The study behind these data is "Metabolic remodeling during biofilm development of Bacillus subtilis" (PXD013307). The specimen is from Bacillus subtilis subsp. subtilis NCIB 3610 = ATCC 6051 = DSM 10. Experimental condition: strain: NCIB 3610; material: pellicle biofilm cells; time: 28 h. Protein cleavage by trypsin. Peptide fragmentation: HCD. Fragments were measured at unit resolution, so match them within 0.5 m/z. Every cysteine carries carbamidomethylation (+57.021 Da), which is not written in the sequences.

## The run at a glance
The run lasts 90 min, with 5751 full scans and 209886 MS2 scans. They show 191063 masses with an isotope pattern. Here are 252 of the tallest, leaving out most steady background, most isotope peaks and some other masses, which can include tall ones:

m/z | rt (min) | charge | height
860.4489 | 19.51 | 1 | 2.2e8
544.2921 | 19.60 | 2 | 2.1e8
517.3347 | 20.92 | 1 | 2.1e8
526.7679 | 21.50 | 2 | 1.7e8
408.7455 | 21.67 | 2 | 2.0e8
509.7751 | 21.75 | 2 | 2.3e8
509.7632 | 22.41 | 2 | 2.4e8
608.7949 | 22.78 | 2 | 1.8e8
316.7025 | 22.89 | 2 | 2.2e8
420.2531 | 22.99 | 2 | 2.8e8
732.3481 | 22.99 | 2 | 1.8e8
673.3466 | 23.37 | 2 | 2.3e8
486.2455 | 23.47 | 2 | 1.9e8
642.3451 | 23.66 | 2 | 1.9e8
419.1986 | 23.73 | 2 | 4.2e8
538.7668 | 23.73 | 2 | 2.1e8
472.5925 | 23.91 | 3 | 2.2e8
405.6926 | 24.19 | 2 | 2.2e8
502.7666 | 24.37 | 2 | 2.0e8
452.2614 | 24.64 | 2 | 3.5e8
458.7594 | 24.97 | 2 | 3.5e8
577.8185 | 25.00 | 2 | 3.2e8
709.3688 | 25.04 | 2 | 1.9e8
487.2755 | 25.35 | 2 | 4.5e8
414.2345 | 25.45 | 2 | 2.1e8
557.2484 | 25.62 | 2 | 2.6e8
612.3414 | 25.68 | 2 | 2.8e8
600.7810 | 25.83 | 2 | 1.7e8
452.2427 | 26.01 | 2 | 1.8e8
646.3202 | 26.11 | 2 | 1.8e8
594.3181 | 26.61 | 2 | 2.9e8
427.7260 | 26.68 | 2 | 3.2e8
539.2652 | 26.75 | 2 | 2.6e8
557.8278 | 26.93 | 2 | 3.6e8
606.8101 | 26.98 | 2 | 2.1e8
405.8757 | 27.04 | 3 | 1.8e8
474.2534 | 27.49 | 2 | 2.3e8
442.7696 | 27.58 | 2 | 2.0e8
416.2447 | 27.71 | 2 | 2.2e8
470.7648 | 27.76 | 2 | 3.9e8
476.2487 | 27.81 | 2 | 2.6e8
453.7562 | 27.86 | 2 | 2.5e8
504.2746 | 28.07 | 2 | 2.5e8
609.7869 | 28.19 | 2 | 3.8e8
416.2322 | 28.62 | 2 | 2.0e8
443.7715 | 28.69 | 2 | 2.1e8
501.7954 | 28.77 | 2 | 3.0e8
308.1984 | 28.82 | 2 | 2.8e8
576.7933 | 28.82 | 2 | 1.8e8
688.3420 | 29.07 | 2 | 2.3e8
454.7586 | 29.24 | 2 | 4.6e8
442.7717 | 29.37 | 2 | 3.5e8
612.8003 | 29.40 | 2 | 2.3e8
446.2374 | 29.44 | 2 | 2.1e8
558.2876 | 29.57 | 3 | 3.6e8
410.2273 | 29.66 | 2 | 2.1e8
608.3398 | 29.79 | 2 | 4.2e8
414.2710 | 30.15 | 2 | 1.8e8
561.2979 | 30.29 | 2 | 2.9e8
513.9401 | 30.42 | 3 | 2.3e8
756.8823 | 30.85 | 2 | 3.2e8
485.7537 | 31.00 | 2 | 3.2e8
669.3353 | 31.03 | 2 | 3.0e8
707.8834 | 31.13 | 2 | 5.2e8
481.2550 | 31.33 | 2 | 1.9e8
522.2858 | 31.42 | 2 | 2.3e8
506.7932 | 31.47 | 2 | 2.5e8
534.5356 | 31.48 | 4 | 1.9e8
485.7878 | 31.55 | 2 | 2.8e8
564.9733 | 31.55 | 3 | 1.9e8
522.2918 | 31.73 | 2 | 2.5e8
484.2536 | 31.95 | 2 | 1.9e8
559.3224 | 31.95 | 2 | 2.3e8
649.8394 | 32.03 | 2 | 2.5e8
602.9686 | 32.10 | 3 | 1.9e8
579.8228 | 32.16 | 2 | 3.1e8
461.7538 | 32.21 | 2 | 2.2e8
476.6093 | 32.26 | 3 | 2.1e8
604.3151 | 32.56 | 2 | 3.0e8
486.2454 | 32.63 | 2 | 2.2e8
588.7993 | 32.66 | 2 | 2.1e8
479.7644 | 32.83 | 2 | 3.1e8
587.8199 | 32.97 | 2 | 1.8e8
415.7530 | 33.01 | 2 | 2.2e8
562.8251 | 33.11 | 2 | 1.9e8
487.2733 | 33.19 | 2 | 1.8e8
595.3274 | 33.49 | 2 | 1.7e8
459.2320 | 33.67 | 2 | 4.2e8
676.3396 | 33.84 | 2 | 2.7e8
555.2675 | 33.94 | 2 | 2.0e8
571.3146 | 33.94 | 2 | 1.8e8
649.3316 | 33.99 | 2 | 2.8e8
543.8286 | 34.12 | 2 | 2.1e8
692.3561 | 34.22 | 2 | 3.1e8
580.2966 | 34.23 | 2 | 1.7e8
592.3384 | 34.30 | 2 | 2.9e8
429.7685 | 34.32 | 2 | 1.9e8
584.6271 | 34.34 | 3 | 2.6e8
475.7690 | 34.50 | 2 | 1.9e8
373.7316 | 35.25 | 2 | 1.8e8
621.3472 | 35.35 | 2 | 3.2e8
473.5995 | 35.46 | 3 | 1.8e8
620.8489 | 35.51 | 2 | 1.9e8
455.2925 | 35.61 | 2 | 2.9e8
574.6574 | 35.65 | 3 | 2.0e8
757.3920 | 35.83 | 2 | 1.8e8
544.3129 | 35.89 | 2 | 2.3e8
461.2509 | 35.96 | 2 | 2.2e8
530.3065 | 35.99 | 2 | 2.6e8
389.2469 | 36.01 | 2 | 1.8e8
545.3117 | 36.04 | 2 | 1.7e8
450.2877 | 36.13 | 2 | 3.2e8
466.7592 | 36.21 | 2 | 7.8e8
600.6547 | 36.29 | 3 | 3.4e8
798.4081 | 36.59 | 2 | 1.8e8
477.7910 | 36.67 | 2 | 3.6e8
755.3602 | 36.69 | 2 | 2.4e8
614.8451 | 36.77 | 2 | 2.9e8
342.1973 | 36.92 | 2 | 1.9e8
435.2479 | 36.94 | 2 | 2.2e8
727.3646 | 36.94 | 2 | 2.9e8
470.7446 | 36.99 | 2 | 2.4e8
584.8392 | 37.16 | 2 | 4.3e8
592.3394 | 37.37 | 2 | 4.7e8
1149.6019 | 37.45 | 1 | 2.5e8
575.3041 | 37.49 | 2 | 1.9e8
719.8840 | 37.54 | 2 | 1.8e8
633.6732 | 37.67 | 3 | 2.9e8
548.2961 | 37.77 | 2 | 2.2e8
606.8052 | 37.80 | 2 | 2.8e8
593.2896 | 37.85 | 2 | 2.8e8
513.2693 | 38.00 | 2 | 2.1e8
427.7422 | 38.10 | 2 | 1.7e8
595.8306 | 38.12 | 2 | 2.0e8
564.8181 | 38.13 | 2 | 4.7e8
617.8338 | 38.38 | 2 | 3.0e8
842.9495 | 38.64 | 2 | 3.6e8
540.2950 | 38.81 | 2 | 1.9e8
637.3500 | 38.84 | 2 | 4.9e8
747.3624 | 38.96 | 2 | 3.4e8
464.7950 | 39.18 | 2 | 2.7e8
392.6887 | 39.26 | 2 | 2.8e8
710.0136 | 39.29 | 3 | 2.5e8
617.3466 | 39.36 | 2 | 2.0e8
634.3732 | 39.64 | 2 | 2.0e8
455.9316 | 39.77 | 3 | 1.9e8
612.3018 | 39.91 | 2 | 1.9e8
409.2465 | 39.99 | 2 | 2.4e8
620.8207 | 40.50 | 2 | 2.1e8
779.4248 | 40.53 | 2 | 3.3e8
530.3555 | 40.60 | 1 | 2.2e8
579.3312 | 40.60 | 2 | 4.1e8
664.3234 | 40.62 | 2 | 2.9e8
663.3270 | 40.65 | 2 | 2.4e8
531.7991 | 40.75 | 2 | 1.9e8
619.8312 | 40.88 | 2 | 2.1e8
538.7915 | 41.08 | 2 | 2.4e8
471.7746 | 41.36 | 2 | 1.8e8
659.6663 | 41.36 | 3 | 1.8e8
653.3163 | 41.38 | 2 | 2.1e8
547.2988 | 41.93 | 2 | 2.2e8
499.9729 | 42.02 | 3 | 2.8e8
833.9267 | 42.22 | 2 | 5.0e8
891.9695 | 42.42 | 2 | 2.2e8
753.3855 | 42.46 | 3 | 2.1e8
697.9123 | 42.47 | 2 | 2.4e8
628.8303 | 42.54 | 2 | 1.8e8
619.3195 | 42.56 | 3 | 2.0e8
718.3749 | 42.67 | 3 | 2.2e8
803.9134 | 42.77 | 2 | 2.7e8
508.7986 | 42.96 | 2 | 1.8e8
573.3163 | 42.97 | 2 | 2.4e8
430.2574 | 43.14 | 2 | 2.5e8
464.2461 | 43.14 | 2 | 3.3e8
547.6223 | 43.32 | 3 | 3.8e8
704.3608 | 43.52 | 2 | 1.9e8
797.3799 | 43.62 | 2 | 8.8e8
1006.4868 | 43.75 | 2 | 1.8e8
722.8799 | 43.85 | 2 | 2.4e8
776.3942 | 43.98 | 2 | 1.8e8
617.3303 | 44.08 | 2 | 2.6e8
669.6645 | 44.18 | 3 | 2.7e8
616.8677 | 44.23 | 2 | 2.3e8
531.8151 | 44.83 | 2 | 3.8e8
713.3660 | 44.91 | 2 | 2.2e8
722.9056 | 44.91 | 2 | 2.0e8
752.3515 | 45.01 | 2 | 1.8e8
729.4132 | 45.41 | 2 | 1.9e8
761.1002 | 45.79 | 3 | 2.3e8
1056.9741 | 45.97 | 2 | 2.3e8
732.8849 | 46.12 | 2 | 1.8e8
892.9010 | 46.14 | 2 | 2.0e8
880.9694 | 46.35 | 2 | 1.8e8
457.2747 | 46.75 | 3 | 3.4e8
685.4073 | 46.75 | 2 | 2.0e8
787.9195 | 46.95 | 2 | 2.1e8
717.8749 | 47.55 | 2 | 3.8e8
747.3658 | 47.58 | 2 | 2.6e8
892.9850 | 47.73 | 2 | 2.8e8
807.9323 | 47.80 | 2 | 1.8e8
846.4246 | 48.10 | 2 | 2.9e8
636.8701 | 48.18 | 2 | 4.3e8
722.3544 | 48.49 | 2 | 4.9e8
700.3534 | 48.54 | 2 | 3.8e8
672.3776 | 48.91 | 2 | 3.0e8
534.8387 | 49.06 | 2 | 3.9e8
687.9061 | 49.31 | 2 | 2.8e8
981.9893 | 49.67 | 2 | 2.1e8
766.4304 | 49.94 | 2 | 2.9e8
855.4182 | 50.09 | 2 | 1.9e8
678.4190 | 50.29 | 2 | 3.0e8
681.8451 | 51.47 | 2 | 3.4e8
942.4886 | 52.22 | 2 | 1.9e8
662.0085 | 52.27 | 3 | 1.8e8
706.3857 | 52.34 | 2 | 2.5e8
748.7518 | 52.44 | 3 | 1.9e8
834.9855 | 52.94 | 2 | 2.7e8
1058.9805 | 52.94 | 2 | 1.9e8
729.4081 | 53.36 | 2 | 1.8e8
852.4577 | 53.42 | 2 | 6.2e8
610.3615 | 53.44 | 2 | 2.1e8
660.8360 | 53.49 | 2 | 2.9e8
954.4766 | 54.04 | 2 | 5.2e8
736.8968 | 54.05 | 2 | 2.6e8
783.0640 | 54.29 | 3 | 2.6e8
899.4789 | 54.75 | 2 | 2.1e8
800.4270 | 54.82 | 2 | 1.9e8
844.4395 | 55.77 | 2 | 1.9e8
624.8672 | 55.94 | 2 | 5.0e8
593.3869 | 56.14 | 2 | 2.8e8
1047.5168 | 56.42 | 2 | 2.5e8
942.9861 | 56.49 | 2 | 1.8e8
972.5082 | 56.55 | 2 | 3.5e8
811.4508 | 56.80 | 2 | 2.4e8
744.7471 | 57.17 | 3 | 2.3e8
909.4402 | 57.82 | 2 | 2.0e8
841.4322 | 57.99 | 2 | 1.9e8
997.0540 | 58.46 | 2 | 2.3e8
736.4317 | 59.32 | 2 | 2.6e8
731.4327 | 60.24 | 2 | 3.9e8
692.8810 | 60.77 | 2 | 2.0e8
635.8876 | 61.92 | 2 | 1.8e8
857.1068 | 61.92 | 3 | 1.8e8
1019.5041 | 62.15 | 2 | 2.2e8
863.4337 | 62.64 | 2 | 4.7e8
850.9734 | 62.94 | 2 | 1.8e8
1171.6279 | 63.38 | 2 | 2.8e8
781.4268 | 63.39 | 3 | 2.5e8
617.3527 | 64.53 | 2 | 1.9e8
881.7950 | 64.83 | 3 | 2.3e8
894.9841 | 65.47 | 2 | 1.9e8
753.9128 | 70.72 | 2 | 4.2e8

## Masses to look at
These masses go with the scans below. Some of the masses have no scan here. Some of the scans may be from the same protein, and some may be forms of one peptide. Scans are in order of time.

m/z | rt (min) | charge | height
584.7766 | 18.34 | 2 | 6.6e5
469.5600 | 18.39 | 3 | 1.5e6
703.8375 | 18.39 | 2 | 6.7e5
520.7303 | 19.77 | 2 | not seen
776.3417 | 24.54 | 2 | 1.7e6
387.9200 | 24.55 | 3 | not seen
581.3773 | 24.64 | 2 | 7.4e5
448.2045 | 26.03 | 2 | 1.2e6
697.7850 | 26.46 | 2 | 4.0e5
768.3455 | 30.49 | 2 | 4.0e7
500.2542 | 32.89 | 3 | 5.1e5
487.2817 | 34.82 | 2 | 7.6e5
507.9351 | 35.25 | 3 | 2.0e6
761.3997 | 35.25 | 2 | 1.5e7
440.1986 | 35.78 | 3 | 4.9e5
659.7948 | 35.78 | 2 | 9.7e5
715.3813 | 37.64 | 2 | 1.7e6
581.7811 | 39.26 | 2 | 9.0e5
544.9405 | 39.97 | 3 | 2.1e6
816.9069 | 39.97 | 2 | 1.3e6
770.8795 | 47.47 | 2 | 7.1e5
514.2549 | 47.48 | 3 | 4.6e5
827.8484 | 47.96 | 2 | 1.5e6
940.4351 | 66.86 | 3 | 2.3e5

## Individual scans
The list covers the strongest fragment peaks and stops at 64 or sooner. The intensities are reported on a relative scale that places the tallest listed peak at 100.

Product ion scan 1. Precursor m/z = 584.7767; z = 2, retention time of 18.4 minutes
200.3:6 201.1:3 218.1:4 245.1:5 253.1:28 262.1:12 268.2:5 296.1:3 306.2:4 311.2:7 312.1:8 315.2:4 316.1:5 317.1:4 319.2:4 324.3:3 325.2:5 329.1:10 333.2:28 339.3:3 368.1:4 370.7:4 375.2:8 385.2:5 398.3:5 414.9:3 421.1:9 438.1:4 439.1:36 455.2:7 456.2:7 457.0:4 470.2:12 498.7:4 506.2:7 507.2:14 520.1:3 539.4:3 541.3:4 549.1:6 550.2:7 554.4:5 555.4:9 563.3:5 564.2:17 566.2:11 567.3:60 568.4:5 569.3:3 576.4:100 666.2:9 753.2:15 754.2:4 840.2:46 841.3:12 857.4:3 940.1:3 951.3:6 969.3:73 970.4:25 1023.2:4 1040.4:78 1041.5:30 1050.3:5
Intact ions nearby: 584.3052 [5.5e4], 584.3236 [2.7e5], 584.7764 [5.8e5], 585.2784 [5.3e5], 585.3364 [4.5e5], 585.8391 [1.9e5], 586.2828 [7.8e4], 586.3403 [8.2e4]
Plausible peptides: {"KAESSCMISR": "99%"}
Labelled peaks:
  245.1 y2-17
  262.1 y2
  311.2 b3-18
  312.1 b3-17
  329.1 b3
  375.2 y3
  421.1 y7^2+
  506.2 y4
  666.2 y5
  753.2 y6
  754.2 y6 isotope
  840.2 y7
  841.3 y7 isotope
  951.3 y8-18
  969.3 y8
  970.4 y8 isotope
  1040.4 y9
  1041.5 y9 isotope

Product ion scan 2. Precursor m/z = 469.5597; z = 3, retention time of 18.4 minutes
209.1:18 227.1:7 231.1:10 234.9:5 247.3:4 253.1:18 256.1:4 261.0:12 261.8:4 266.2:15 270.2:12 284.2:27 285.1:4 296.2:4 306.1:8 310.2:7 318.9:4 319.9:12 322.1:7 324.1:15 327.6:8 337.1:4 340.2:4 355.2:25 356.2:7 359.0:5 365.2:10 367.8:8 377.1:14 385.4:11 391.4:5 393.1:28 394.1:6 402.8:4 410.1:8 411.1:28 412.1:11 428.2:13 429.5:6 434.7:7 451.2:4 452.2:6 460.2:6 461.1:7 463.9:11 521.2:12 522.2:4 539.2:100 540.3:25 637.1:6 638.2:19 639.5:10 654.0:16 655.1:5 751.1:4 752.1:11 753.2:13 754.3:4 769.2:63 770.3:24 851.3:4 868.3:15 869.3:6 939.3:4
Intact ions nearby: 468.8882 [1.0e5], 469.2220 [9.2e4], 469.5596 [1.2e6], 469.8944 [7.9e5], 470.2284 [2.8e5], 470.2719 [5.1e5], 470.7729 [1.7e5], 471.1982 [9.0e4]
Plausible peptides: {"HDASQDDVALAHK": "99%"}
Labelled peaks:
  253.1 b2
  266.2 y2-18
  270.2 b5^2+ or y5^2+
  284.2 y2
  296.2 a3
  306.1 b3-18
  319.9 y6^2+
  324.1 b3
  327.6 b6^2+
  337.1 y3-18
  355.2 y3
  356.2 y3 isotope
  377.1 y7^2+
  385.4 b7^2+
  393.1 b4-18
  394.1 b4-18 isotope
  411.1 b4
  412.1 b4 isotope
  463.9 precursor-18^3+
  521.2 b5-18
  539.2 b5 or y5
  638.2 y6
  769.2 b7
  770.3 b7 isotope
  868.3 b8 or y8
  939.3 b9

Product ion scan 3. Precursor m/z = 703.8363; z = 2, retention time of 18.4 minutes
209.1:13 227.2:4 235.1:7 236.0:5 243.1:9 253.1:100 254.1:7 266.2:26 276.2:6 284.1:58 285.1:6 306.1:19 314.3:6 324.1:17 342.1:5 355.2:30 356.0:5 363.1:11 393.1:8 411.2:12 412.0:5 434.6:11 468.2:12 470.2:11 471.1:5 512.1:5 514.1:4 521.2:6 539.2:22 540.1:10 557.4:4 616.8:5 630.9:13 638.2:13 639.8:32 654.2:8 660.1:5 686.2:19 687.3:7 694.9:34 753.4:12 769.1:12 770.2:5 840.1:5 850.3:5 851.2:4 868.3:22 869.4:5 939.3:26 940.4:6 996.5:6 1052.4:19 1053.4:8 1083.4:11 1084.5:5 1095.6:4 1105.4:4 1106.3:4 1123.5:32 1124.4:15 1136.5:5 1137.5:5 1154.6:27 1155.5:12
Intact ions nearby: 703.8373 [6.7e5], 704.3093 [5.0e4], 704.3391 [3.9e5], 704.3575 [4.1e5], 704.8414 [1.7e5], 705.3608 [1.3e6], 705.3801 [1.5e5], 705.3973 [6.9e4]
Same neutral mass as scan 2, in a different charge state and at about the same time. The peaks in common include scan 2's b2, b3, b4, b7, b9, y2 and y3.
Plausible peptides: {"HDASQDDVALAHK": "99%"}
Labelled peaks:
  235.1 b2-18
  253.1 b2
  266.2 y2-18
  284.1 y2
  306.1 b3-18
  324.1 b3
  355.2 y3
  356.0 y3 isotope
  393.1 b4-18
  411.2 b4
  434.6 y8^2+ or b8^2+
  468.2 y4
  470.2 b9^2+
  539.2 b5
  540.1 b5 isotope
  630.9 b12^2+
  654.2 b6
  694.9 precursor-18^2+
  753.4 y7
  769.1 b7
  770.2 b7 isotope
  868.3 b8 or y8
  939.3 b9
  940.4 b9 isotope
  996.5 y9
  1052.4 b10
  1053.4 b10 isotope
  1083.4 y10
  1084.5 y10 isotope
  1105.4 b11-18
  1123.5 b11
  1124.4 b11 isotope
  1136.5 y11-18
  1154.6 y11
  1155.5 y11 isotope

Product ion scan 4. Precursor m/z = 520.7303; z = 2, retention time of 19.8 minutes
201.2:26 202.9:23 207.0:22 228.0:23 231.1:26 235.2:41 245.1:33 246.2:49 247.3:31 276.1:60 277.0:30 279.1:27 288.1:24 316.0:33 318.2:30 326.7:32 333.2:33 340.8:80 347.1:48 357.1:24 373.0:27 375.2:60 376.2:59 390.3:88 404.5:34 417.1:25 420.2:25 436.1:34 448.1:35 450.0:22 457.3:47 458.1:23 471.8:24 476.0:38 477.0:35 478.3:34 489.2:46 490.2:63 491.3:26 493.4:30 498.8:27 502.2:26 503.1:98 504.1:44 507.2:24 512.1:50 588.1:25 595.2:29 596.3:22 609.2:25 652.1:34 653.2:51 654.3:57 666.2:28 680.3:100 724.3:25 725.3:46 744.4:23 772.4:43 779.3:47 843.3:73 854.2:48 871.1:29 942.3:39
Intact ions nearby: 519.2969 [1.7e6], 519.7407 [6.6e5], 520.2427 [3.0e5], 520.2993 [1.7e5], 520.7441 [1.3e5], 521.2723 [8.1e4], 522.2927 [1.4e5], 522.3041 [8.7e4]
Plausible peptides: {"AESSCMISR": "90%"}
Labelled peaks:
  201.2 b2
  288.1 b3
  357.1 b4-18 or y3-18
  375.2 y3 or b4
  507.2 a5
  512.1 precursor-18^2+
  666.2 b6 or y5
  779.3 b7

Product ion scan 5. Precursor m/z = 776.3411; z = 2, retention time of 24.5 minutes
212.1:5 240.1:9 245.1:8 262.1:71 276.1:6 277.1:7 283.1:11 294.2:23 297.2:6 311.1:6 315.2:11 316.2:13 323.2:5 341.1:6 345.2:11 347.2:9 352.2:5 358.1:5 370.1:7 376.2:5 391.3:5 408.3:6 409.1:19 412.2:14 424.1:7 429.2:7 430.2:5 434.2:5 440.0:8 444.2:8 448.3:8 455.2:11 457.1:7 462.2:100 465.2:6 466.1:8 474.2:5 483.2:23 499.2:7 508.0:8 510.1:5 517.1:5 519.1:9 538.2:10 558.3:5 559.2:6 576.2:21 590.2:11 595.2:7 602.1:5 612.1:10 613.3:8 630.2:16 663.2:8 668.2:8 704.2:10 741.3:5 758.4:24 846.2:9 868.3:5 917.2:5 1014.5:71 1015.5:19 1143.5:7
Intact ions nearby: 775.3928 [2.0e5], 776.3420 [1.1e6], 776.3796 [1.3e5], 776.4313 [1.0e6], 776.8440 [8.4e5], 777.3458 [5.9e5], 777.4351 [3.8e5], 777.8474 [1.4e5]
Plausible peptides: {"NM(+15.99)FEPAAANAGDAEK": "99%"}
Labelled peaks:
  245.1 b2-17
  262.1 b2
  276.1 y2
  347.2 y3
  409.1 b3
  444.2 y4-18
  462.2 y4
  510.1 a4
  519.1 y5
  538.2 b4
  590.2 y6
  704.2 y7
  758.4 y8-17
  846.2 y9
  1014.5 y11
  1143.5 y12

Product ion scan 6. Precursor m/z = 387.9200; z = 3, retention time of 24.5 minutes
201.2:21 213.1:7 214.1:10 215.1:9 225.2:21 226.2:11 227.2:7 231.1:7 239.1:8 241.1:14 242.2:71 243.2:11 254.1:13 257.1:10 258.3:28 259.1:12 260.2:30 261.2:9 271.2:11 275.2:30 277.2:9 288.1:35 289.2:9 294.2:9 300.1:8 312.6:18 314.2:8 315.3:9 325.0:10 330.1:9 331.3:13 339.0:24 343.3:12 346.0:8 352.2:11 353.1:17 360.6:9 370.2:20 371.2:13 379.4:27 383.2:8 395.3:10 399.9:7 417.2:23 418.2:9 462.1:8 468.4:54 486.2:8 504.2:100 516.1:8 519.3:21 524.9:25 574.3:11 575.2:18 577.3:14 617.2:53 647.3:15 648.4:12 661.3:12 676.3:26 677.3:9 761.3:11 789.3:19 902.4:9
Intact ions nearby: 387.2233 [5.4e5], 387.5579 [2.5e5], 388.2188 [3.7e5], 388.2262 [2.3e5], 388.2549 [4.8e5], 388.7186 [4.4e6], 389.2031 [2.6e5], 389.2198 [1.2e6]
Plausible peptides: {"IIHRPSVVLK": "99%"}
Labelled peaks:
  242.2 y2-18
  260.2 y2
  399.9 y7^2+
  468.4 y8^2+
  524.9 y9^2+
  617.2 b5
  902.4 b8

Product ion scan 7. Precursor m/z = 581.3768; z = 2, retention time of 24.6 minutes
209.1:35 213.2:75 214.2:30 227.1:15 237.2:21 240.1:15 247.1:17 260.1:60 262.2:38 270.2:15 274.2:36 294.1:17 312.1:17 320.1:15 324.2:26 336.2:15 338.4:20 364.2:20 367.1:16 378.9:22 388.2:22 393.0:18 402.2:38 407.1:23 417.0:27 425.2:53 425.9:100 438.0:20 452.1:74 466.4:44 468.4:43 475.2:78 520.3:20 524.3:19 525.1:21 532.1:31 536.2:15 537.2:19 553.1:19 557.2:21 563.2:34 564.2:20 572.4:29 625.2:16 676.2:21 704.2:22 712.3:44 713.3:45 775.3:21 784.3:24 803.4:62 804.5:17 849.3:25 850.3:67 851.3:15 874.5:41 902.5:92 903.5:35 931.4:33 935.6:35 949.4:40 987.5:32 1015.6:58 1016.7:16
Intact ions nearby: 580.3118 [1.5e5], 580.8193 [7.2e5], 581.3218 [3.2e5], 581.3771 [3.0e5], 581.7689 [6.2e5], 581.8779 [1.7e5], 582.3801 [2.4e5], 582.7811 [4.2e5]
Same neutral mass as scan 6, at another charge and at about the same time. Recurring here: scan 6's b8, y2 and y8^2+.
Plausible peptides: {"IIHRPSVVLK": "99%"}
Labelled peaks:
  209.1 b2-18
  227.1 b2
  260.1 y2
  336.2 a3
  364.2 b3
  402.2 b7^2+
  468.4 y8^2+
  520.3 b4
  572.4 precursor-18^2+
  803.4 b7
  804.5 b7 isotope
  902.5 b8
  903.5 b8 isotope
  935.6 y8
  1015.6 b9
  1016.7 b9 isotope

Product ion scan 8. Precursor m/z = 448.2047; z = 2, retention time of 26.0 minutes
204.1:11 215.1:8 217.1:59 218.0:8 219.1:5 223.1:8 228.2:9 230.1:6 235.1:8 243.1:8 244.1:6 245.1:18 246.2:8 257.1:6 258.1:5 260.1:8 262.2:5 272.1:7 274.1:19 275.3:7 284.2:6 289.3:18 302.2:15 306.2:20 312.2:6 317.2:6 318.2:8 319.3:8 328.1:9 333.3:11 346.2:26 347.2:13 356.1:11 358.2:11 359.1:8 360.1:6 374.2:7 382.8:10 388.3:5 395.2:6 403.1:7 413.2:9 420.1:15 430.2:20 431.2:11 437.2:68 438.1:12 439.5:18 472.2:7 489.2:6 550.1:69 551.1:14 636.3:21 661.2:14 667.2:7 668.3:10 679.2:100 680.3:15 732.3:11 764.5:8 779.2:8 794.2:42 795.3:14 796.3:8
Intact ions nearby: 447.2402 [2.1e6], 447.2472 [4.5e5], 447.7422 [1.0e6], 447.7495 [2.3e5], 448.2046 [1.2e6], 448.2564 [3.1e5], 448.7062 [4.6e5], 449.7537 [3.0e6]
Plausible peptides: {"TDEIMMR": "99%"}
Labelled peaks:
  217.1 b2
  306.2 y2
  318.2 a3
  328.1 b3-18
  346.2 b3
  420.1 y3-17
  437.2 y3
  438.1 y3 isotope
  439.5 precursor-18^2+
  550.1 y4
  551.1 y4 isotope
  679.2 y5
  680.3 y5 isotope
  794.2 y6
  795.3 y6 isotope

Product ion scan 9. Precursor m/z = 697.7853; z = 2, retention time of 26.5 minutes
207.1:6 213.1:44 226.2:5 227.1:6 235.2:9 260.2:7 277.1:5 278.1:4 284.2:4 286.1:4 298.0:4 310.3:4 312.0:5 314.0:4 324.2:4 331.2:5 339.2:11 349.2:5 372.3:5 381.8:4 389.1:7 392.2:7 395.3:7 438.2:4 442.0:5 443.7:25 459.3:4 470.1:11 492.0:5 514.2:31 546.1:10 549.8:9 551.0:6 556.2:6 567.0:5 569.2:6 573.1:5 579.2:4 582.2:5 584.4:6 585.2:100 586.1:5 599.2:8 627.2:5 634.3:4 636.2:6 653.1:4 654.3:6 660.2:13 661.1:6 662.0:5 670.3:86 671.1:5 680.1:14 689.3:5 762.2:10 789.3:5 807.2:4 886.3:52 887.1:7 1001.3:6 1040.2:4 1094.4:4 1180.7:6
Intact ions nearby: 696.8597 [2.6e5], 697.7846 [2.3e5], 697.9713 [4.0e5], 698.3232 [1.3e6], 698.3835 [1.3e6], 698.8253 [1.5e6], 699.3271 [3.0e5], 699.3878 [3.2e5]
Plausible peptides: {"(-17.03)-QNEDYTDSFHR": "99%"}
Labelled peaks:
  312.0 y2
  459.3 y3
  470.1 b4
  546.1 y4
  585.2 y9^2+
  762.2 y6
  1040.2 y8

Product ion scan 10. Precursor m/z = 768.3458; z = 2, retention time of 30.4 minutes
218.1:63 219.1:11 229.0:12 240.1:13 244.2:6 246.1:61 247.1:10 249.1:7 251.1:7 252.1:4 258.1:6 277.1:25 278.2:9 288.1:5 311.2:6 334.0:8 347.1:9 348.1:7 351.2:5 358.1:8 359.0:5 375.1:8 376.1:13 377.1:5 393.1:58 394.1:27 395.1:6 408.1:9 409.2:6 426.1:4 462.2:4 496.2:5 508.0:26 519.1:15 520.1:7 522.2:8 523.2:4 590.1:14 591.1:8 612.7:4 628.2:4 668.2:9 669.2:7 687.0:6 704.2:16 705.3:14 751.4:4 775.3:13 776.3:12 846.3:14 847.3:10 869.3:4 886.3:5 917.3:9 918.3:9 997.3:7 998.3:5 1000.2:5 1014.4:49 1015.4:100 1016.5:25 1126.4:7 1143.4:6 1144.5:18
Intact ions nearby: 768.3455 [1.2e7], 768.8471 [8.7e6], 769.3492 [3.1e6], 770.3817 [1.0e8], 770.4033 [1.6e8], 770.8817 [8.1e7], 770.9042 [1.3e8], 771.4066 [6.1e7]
Against scan 5, this peptide measures about 15.99 Da lighter. Shared peaks include that scan's y3, y4, y5, y6, y7, y9, y11 and y12. Shifted by that mass: that scan's b2 to 246.1, b3 to 393.1, b4 to 522.2.
Plausible peptides: {"NMFEPAAANAGDAEK": "99%"}
Labelled peaks:
  218.1 a2
  229.0 b2-17
  246.1 b2
  258.1 y2-18
  347.1 y3
  375.1 b3-18
  376.1 b3-17
  377.1 b3-17 isotope
  393.1 b3
  462.2 y4
  519.1 y5
  520.1 y5 isotope
  522.2 b4
  590.1 y6
  704.2 y7
  775.3 y8
  846.3 y9
  917.3 y10
  997.3 y11-17
  998.3 y11-17 isotope
  1000.2 b10-17
  1014.4 y11
  1126.4 y12-17
  1143.4 y12

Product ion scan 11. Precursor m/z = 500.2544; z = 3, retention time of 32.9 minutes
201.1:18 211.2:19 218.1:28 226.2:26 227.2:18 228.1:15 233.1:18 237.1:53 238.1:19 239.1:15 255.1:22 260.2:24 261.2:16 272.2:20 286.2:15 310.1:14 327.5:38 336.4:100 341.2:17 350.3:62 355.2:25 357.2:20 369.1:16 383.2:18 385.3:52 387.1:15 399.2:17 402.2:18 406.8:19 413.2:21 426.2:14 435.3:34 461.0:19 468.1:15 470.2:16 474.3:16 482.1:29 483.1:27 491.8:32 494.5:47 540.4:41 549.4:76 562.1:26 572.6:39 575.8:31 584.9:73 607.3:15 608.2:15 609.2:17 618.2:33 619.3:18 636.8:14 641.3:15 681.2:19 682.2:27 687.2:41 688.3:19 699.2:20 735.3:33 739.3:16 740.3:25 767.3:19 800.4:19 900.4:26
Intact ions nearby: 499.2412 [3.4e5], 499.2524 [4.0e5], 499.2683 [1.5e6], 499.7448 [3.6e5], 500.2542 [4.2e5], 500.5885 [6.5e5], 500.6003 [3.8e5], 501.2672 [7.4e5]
Plausible peptides: {"HTCYHLGIDALAK": "99%"}
Labelled peaks:
  201.1 y2-17
  218.1 y2
  350.3 b5^2+
  399.2 b3
  402.2 y4
  406.8 b6^2+
  435.3 b7^2+
  491.8 b8^2+
  494.5 precursor-18^3+
  540.4 b9-18^2+
  549.4 b9^2+
  562.1 b4
  575.8 b10-18^2+
  584.9 b10^2+
  641.3 b11^2+
  681.2 b5-18 or y12^2+
  687.2 y7
  688.3 y7 isotope
  699.2 b5
  800.4 y8

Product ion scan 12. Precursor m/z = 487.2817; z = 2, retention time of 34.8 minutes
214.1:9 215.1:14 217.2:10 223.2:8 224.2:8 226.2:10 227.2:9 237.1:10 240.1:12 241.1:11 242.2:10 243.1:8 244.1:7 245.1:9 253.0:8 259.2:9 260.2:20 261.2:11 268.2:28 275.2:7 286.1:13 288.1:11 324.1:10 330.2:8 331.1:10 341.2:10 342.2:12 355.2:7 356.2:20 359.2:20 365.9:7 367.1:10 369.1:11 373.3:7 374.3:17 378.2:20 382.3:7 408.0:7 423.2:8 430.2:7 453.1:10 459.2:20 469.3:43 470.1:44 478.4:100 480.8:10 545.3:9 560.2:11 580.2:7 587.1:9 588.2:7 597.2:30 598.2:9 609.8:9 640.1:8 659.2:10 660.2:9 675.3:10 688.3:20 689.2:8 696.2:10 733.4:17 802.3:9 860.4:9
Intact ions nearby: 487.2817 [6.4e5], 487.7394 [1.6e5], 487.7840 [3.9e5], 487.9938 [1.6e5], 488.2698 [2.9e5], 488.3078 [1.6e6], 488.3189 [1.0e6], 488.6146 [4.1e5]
Plausible peptides: not identified

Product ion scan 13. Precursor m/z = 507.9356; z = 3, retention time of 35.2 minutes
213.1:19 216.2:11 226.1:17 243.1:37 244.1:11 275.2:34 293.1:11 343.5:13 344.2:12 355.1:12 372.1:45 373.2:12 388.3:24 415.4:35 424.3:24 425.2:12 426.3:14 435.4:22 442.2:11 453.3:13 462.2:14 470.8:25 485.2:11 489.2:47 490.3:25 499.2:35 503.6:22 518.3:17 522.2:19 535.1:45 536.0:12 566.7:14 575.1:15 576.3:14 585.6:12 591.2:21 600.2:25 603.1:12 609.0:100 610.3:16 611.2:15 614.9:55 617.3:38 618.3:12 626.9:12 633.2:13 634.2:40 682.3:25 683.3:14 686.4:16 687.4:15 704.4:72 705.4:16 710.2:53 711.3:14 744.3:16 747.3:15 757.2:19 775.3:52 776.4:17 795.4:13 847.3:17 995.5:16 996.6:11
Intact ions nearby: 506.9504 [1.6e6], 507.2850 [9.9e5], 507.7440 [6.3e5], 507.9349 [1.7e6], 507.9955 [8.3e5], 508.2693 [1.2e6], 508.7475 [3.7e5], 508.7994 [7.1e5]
Plausible peptides: {"NQEYVLASQTLGAK": "99%"}
Labelled peaks:
  243.1 b2
  275.2 y3
  355.1 b3-17
  372.1 b3
  373.2 b3 isotope
  388.3 y4 or y8^2+
  453.3 b8^2+
  489.2 y5
  535.1 b4
  536.0 b4 isotope
  617.3 y6
  618.3 y6 isotope
  634.2 b5
  704.4 y7 or y13^2+
  747.3 b6
  775.3 y8
  776.4 y8 isotope

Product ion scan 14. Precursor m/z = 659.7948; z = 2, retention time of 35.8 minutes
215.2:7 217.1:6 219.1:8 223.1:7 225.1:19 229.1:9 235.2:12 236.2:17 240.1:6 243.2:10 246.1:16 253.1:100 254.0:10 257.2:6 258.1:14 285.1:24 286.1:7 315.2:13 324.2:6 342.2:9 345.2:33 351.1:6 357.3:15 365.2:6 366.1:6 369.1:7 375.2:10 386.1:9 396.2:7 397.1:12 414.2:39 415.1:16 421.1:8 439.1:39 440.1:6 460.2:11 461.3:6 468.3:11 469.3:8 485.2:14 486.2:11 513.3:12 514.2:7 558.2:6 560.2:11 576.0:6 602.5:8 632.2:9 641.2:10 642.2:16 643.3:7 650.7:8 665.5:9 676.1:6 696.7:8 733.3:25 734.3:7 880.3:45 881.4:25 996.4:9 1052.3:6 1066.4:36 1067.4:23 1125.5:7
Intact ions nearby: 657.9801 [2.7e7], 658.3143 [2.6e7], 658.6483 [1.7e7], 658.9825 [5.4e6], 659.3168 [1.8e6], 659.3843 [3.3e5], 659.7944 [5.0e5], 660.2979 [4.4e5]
Plausible peptides: {"DHWFGTDDLGR": "99%"}
Labelled peaks:
  215.2 y2-17
  225.1 a2
  235.2 b2-18
  253.1 b2
  345.2 y3
  421.1 b3-18
  439.1 b3
  440.1 b3 isotope
  460.2 y4
  602.5 y10^2+
  650.7 precursor-18^2+
  733.3 y7
  734.3 y7 isotope
  880.3 y8
  881.4 y8 isotope
  1066.4 y9
  1067.4 y9 isotope

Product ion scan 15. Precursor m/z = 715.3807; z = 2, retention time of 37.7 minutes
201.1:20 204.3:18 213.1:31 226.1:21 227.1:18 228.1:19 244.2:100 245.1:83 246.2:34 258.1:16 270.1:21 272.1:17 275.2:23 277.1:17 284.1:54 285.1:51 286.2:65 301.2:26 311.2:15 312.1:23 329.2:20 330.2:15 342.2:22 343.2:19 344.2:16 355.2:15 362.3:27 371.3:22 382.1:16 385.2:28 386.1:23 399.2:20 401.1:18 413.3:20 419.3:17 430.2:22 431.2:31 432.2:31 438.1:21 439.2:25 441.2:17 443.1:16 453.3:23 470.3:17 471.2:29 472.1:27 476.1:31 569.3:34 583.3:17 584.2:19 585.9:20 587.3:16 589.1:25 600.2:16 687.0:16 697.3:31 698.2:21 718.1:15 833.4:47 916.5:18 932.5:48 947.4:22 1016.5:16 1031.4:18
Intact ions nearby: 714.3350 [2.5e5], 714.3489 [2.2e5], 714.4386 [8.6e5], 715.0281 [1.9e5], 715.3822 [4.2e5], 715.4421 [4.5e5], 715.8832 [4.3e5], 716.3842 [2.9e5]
Plausible peptides: {"IVGEVVDELGGSAGK": "99%"}
Labelled peaks:
  204.3 y2
  213.1 b2
  270.1 b3
  275.2 y3
  362.3 y4
  371.3 a4
  399.2 b4
  419.3 y5
  470.3 a5
  476.1 y6
  833.4 y9
  932.5 y10

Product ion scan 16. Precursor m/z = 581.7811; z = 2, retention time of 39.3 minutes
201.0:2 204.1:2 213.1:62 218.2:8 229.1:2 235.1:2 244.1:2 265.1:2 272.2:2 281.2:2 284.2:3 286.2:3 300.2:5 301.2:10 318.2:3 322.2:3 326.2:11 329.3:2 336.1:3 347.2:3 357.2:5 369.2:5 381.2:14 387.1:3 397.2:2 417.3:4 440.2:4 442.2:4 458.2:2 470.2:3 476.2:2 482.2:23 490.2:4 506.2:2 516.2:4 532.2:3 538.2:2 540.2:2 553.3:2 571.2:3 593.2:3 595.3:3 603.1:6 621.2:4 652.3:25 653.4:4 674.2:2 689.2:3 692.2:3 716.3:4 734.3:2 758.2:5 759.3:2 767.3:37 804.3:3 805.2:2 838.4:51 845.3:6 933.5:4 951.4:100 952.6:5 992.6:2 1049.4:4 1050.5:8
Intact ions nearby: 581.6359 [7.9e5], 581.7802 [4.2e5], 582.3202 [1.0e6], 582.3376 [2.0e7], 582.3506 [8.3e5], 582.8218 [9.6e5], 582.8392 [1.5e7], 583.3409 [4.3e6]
Plausible peptides: {"LGFSGYSEFR": "90%"}
Labelled peaks:
  300.2 b3-18
  301.2 b3-17
  318.2 b3
  322.2 y2
  387.1 b4-18
  538.2 y4
  758.2 y6
  759.3 y6 isotope
  845.3 y7
  1049.4 y9

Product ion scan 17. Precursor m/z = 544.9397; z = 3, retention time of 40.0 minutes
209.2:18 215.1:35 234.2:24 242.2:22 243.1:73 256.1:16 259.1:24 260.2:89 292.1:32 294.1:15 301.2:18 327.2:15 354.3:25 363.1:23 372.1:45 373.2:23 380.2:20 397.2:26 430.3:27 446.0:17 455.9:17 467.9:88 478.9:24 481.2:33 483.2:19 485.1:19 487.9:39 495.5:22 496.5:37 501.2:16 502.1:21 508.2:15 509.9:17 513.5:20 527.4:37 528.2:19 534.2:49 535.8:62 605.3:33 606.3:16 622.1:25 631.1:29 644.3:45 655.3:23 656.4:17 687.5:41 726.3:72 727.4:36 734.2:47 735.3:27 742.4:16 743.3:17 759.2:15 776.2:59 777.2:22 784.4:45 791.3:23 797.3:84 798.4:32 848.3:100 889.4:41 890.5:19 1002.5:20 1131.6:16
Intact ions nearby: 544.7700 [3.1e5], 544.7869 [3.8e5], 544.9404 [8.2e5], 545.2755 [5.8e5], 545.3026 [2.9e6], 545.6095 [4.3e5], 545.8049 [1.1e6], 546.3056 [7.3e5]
Plausible peptides: {"MQLEELINQHYSK": "99%"}
Labelled peaks:
  234.2 y2
  260.2 b2
  397.2 y3
  485.1 b4-17
  502.1 b4
  534.2 y4
  631.1 b5 or y10^2+
  687.5 y11^2+
  776.2 y6
  777.2 y6 isotope
  889.4 y7
  890.5 y7 isotope
  1002.5 y8
  1131.6 y9

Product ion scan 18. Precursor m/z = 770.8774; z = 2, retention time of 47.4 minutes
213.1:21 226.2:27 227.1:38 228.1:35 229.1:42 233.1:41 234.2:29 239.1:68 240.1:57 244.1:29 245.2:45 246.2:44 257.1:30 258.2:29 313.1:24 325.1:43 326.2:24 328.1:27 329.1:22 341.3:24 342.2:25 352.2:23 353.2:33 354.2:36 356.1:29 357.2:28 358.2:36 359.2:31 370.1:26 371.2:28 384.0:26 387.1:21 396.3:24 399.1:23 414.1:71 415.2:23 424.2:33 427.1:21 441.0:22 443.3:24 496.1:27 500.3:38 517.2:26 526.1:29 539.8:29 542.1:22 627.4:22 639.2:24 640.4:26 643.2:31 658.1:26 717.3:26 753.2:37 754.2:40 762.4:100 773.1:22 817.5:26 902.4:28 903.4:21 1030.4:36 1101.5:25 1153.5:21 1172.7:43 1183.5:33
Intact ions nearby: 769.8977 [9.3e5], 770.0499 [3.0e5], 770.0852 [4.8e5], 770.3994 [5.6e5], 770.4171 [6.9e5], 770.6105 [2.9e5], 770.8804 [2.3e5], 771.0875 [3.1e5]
Plausible peptides: {"HTDDVADALDELVK": "90%"}
Labelled peaks:
  239.1 b2
  246.2 y2
  341.3 y3-18
  342.2 y3-17
  354.2 b3
  639.2 b6
  754.2 b7
  902.4 y8

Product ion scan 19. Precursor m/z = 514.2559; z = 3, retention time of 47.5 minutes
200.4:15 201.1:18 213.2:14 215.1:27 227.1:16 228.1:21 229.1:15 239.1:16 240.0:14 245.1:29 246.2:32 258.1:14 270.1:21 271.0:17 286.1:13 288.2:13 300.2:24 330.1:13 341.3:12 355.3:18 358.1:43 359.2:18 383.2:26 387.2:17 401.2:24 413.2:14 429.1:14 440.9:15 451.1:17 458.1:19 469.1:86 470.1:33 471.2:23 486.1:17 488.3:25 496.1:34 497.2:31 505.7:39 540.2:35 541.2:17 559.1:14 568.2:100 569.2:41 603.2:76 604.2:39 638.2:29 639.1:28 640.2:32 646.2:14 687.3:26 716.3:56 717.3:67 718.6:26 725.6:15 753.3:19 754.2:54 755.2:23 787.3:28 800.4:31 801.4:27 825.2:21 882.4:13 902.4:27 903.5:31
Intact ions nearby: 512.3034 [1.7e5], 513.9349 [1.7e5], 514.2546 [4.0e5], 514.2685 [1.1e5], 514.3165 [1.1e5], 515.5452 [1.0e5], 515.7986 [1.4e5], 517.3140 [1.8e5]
Same neutral mass as scan 18, at another charge and at about the same time. The peaks in common include scan 18's b2, b7, y2 and y8.
Plausible peptides: {"HTDDVADALDELVK": "99%"}
Labelled peaks:
  228.1 y2-18
  239.1 b2
  246.2 y2
  413.2 b8^2+
  469.1 b4
  470.1 b4 isotope
  488.3 y4
  568.2 b5
  569.2 b5 isotope
  603.2 y5
  604.2 y5 isotope
  716.3 y6
  754.2 b7
  755.2 b7 isotope
  787.3 y7
  825.2 b8
  902.4 y8

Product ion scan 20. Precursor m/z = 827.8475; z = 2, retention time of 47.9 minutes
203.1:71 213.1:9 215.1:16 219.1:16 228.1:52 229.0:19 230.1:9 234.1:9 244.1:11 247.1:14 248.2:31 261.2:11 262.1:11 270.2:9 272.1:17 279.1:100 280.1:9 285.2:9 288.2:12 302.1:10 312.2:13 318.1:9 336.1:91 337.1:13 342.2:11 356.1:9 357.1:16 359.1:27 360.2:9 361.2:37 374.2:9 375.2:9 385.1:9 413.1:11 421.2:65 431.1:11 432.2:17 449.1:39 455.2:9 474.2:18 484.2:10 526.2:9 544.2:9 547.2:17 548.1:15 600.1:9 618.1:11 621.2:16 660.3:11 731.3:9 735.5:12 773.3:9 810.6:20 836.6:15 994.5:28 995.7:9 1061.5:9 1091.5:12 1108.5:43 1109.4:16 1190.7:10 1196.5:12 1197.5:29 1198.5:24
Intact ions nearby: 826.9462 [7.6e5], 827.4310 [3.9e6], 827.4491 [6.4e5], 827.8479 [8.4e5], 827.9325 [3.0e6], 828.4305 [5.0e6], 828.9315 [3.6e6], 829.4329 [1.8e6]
Plausible peptides: {"DMTDMCQLIDAADR": "90%"}
Labelled peaks:
  219.1 a2
  247.1 b2
  272.1 y2-18
  361.2 y3
  432.2 y4
  547.2 y5
  660.3 y6
  773.3 y7
  1061.5 y9
  1108.5 b9
  1109.4 b9 isotope

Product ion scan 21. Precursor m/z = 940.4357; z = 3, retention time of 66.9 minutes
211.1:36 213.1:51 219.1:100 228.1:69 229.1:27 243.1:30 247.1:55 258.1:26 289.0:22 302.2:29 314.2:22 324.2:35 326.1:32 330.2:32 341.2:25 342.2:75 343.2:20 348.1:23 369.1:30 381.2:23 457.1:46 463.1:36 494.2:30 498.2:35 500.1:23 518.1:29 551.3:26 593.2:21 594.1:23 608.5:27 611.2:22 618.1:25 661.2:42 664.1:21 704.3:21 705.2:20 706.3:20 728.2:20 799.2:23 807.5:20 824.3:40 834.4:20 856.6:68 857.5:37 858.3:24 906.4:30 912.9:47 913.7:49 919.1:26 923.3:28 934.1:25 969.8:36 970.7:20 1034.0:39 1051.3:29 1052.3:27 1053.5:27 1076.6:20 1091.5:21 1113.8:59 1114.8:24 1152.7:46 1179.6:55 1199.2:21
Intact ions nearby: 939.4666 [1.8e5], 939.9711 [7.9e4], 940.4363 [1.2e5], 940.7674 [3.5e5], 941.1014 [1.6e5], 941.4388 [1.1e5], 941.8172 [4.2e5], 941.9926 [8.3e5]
Plausible peptides: {"DMTDMCQLIDAADRIFVYGSGNAQK": "99%"}
Labelled peaks:
  219.1 a2
  247.1 b2
  258.1 y2-17
  348.1 b3
  463.1 b4
  594.1 b5
  661.2 y7
  728.2 y13^2+
  799.2 y15^2+
  824.3 y8
  856.6 y16^2+
  912.9 y17^2+
  923.3 y9
  969.8 y18^2+
  1034.0 y19^2+
  1113.8 y20^2+

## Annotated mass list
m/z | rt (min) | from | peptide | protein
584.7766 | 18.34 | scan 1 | KAESSCMISR | ymaD
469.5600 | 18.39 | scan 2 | HDASQDDVALAHK | ymaD
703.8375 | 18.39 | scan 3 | HDASQDDVALAHK | ymaD
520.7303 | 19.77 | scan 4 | AESSCMISR | ymaD
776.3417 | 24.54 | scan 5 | NM(+15.99)FEPAAANAGDAEK | oppC
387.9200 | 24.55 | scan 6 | IIHRPSVVLK | ymaD
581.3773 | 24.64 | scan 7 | IIHRPSVVLK | ymaD
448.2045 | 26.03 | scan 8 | TDEIMMR | oppC
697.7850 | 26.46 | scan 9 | (-17.03)-QNEDYTDSFHR | nadD
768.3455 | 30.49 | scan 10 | NMFEPAAANAGDAEK | oppC
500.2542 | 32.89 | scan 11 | HTCYHLGIDALAK | glvR
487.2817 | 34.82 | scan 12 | no label | -
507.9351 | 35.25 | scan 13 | NQEYVLASQTLGAK | oppC
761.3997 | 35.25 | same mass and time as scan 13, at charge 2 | NQEYVLASQTLGAK | oppC
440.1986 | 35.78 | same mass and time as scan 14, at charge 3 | DHWFGTDDLGR | oppC
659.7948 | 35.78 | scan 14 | DHWFGTDDLGR | oppC
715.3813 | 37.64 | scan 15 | IVGEVVDELGGSAGK | yqxI
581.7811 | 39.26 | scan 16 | LGFSGYSEFR | glvR
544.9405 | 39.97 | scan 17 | MQLEELINQHYSK | glvR
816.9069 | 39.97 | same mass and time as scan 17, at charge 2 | MQLEELINQHYSK | glvR
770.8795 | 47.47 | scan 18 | HTDDVADALDELVK | yqxI
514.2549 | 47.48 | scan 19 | HTDDVADALDELVK | yqxI
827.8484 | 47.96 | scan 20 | DMTDMCQLIDAADR | glvR
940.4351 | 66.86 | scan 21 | DMTDMCQLIDAADRIFVYGSGNAQK | glvR

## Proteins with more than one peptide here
- Scans 1, 2, 3, 4, 6 and 7: 4 peptides of Uncharacterized protein YmaD (ymaD, O31790). These scans cover residues 96-118 and 122-131 of its 150 residues.
- Scans 5, 8, 10, 13 and 14: 4 peptides of Oligopeptide transport system permease protein OppC (oppC, P24139). These scans cover residues 7-21, 83-93, 135-141 and 194-207 of its 305 residues.
- Scans 11, 16, 17, 20 and 21: 5 peptides of HTH-type transcriptional regulator GlvR (glvR, P54717). These scans cover residues 1-13, 30-42, 58-67 and 102-126 of its 254 residues.
- Scans 15, 18 and 19: 2 peptides of Uncharacterized protein YqxI (yqxI, P24812). These scans cover residues 88-102 and 107-120 of its 159 residues.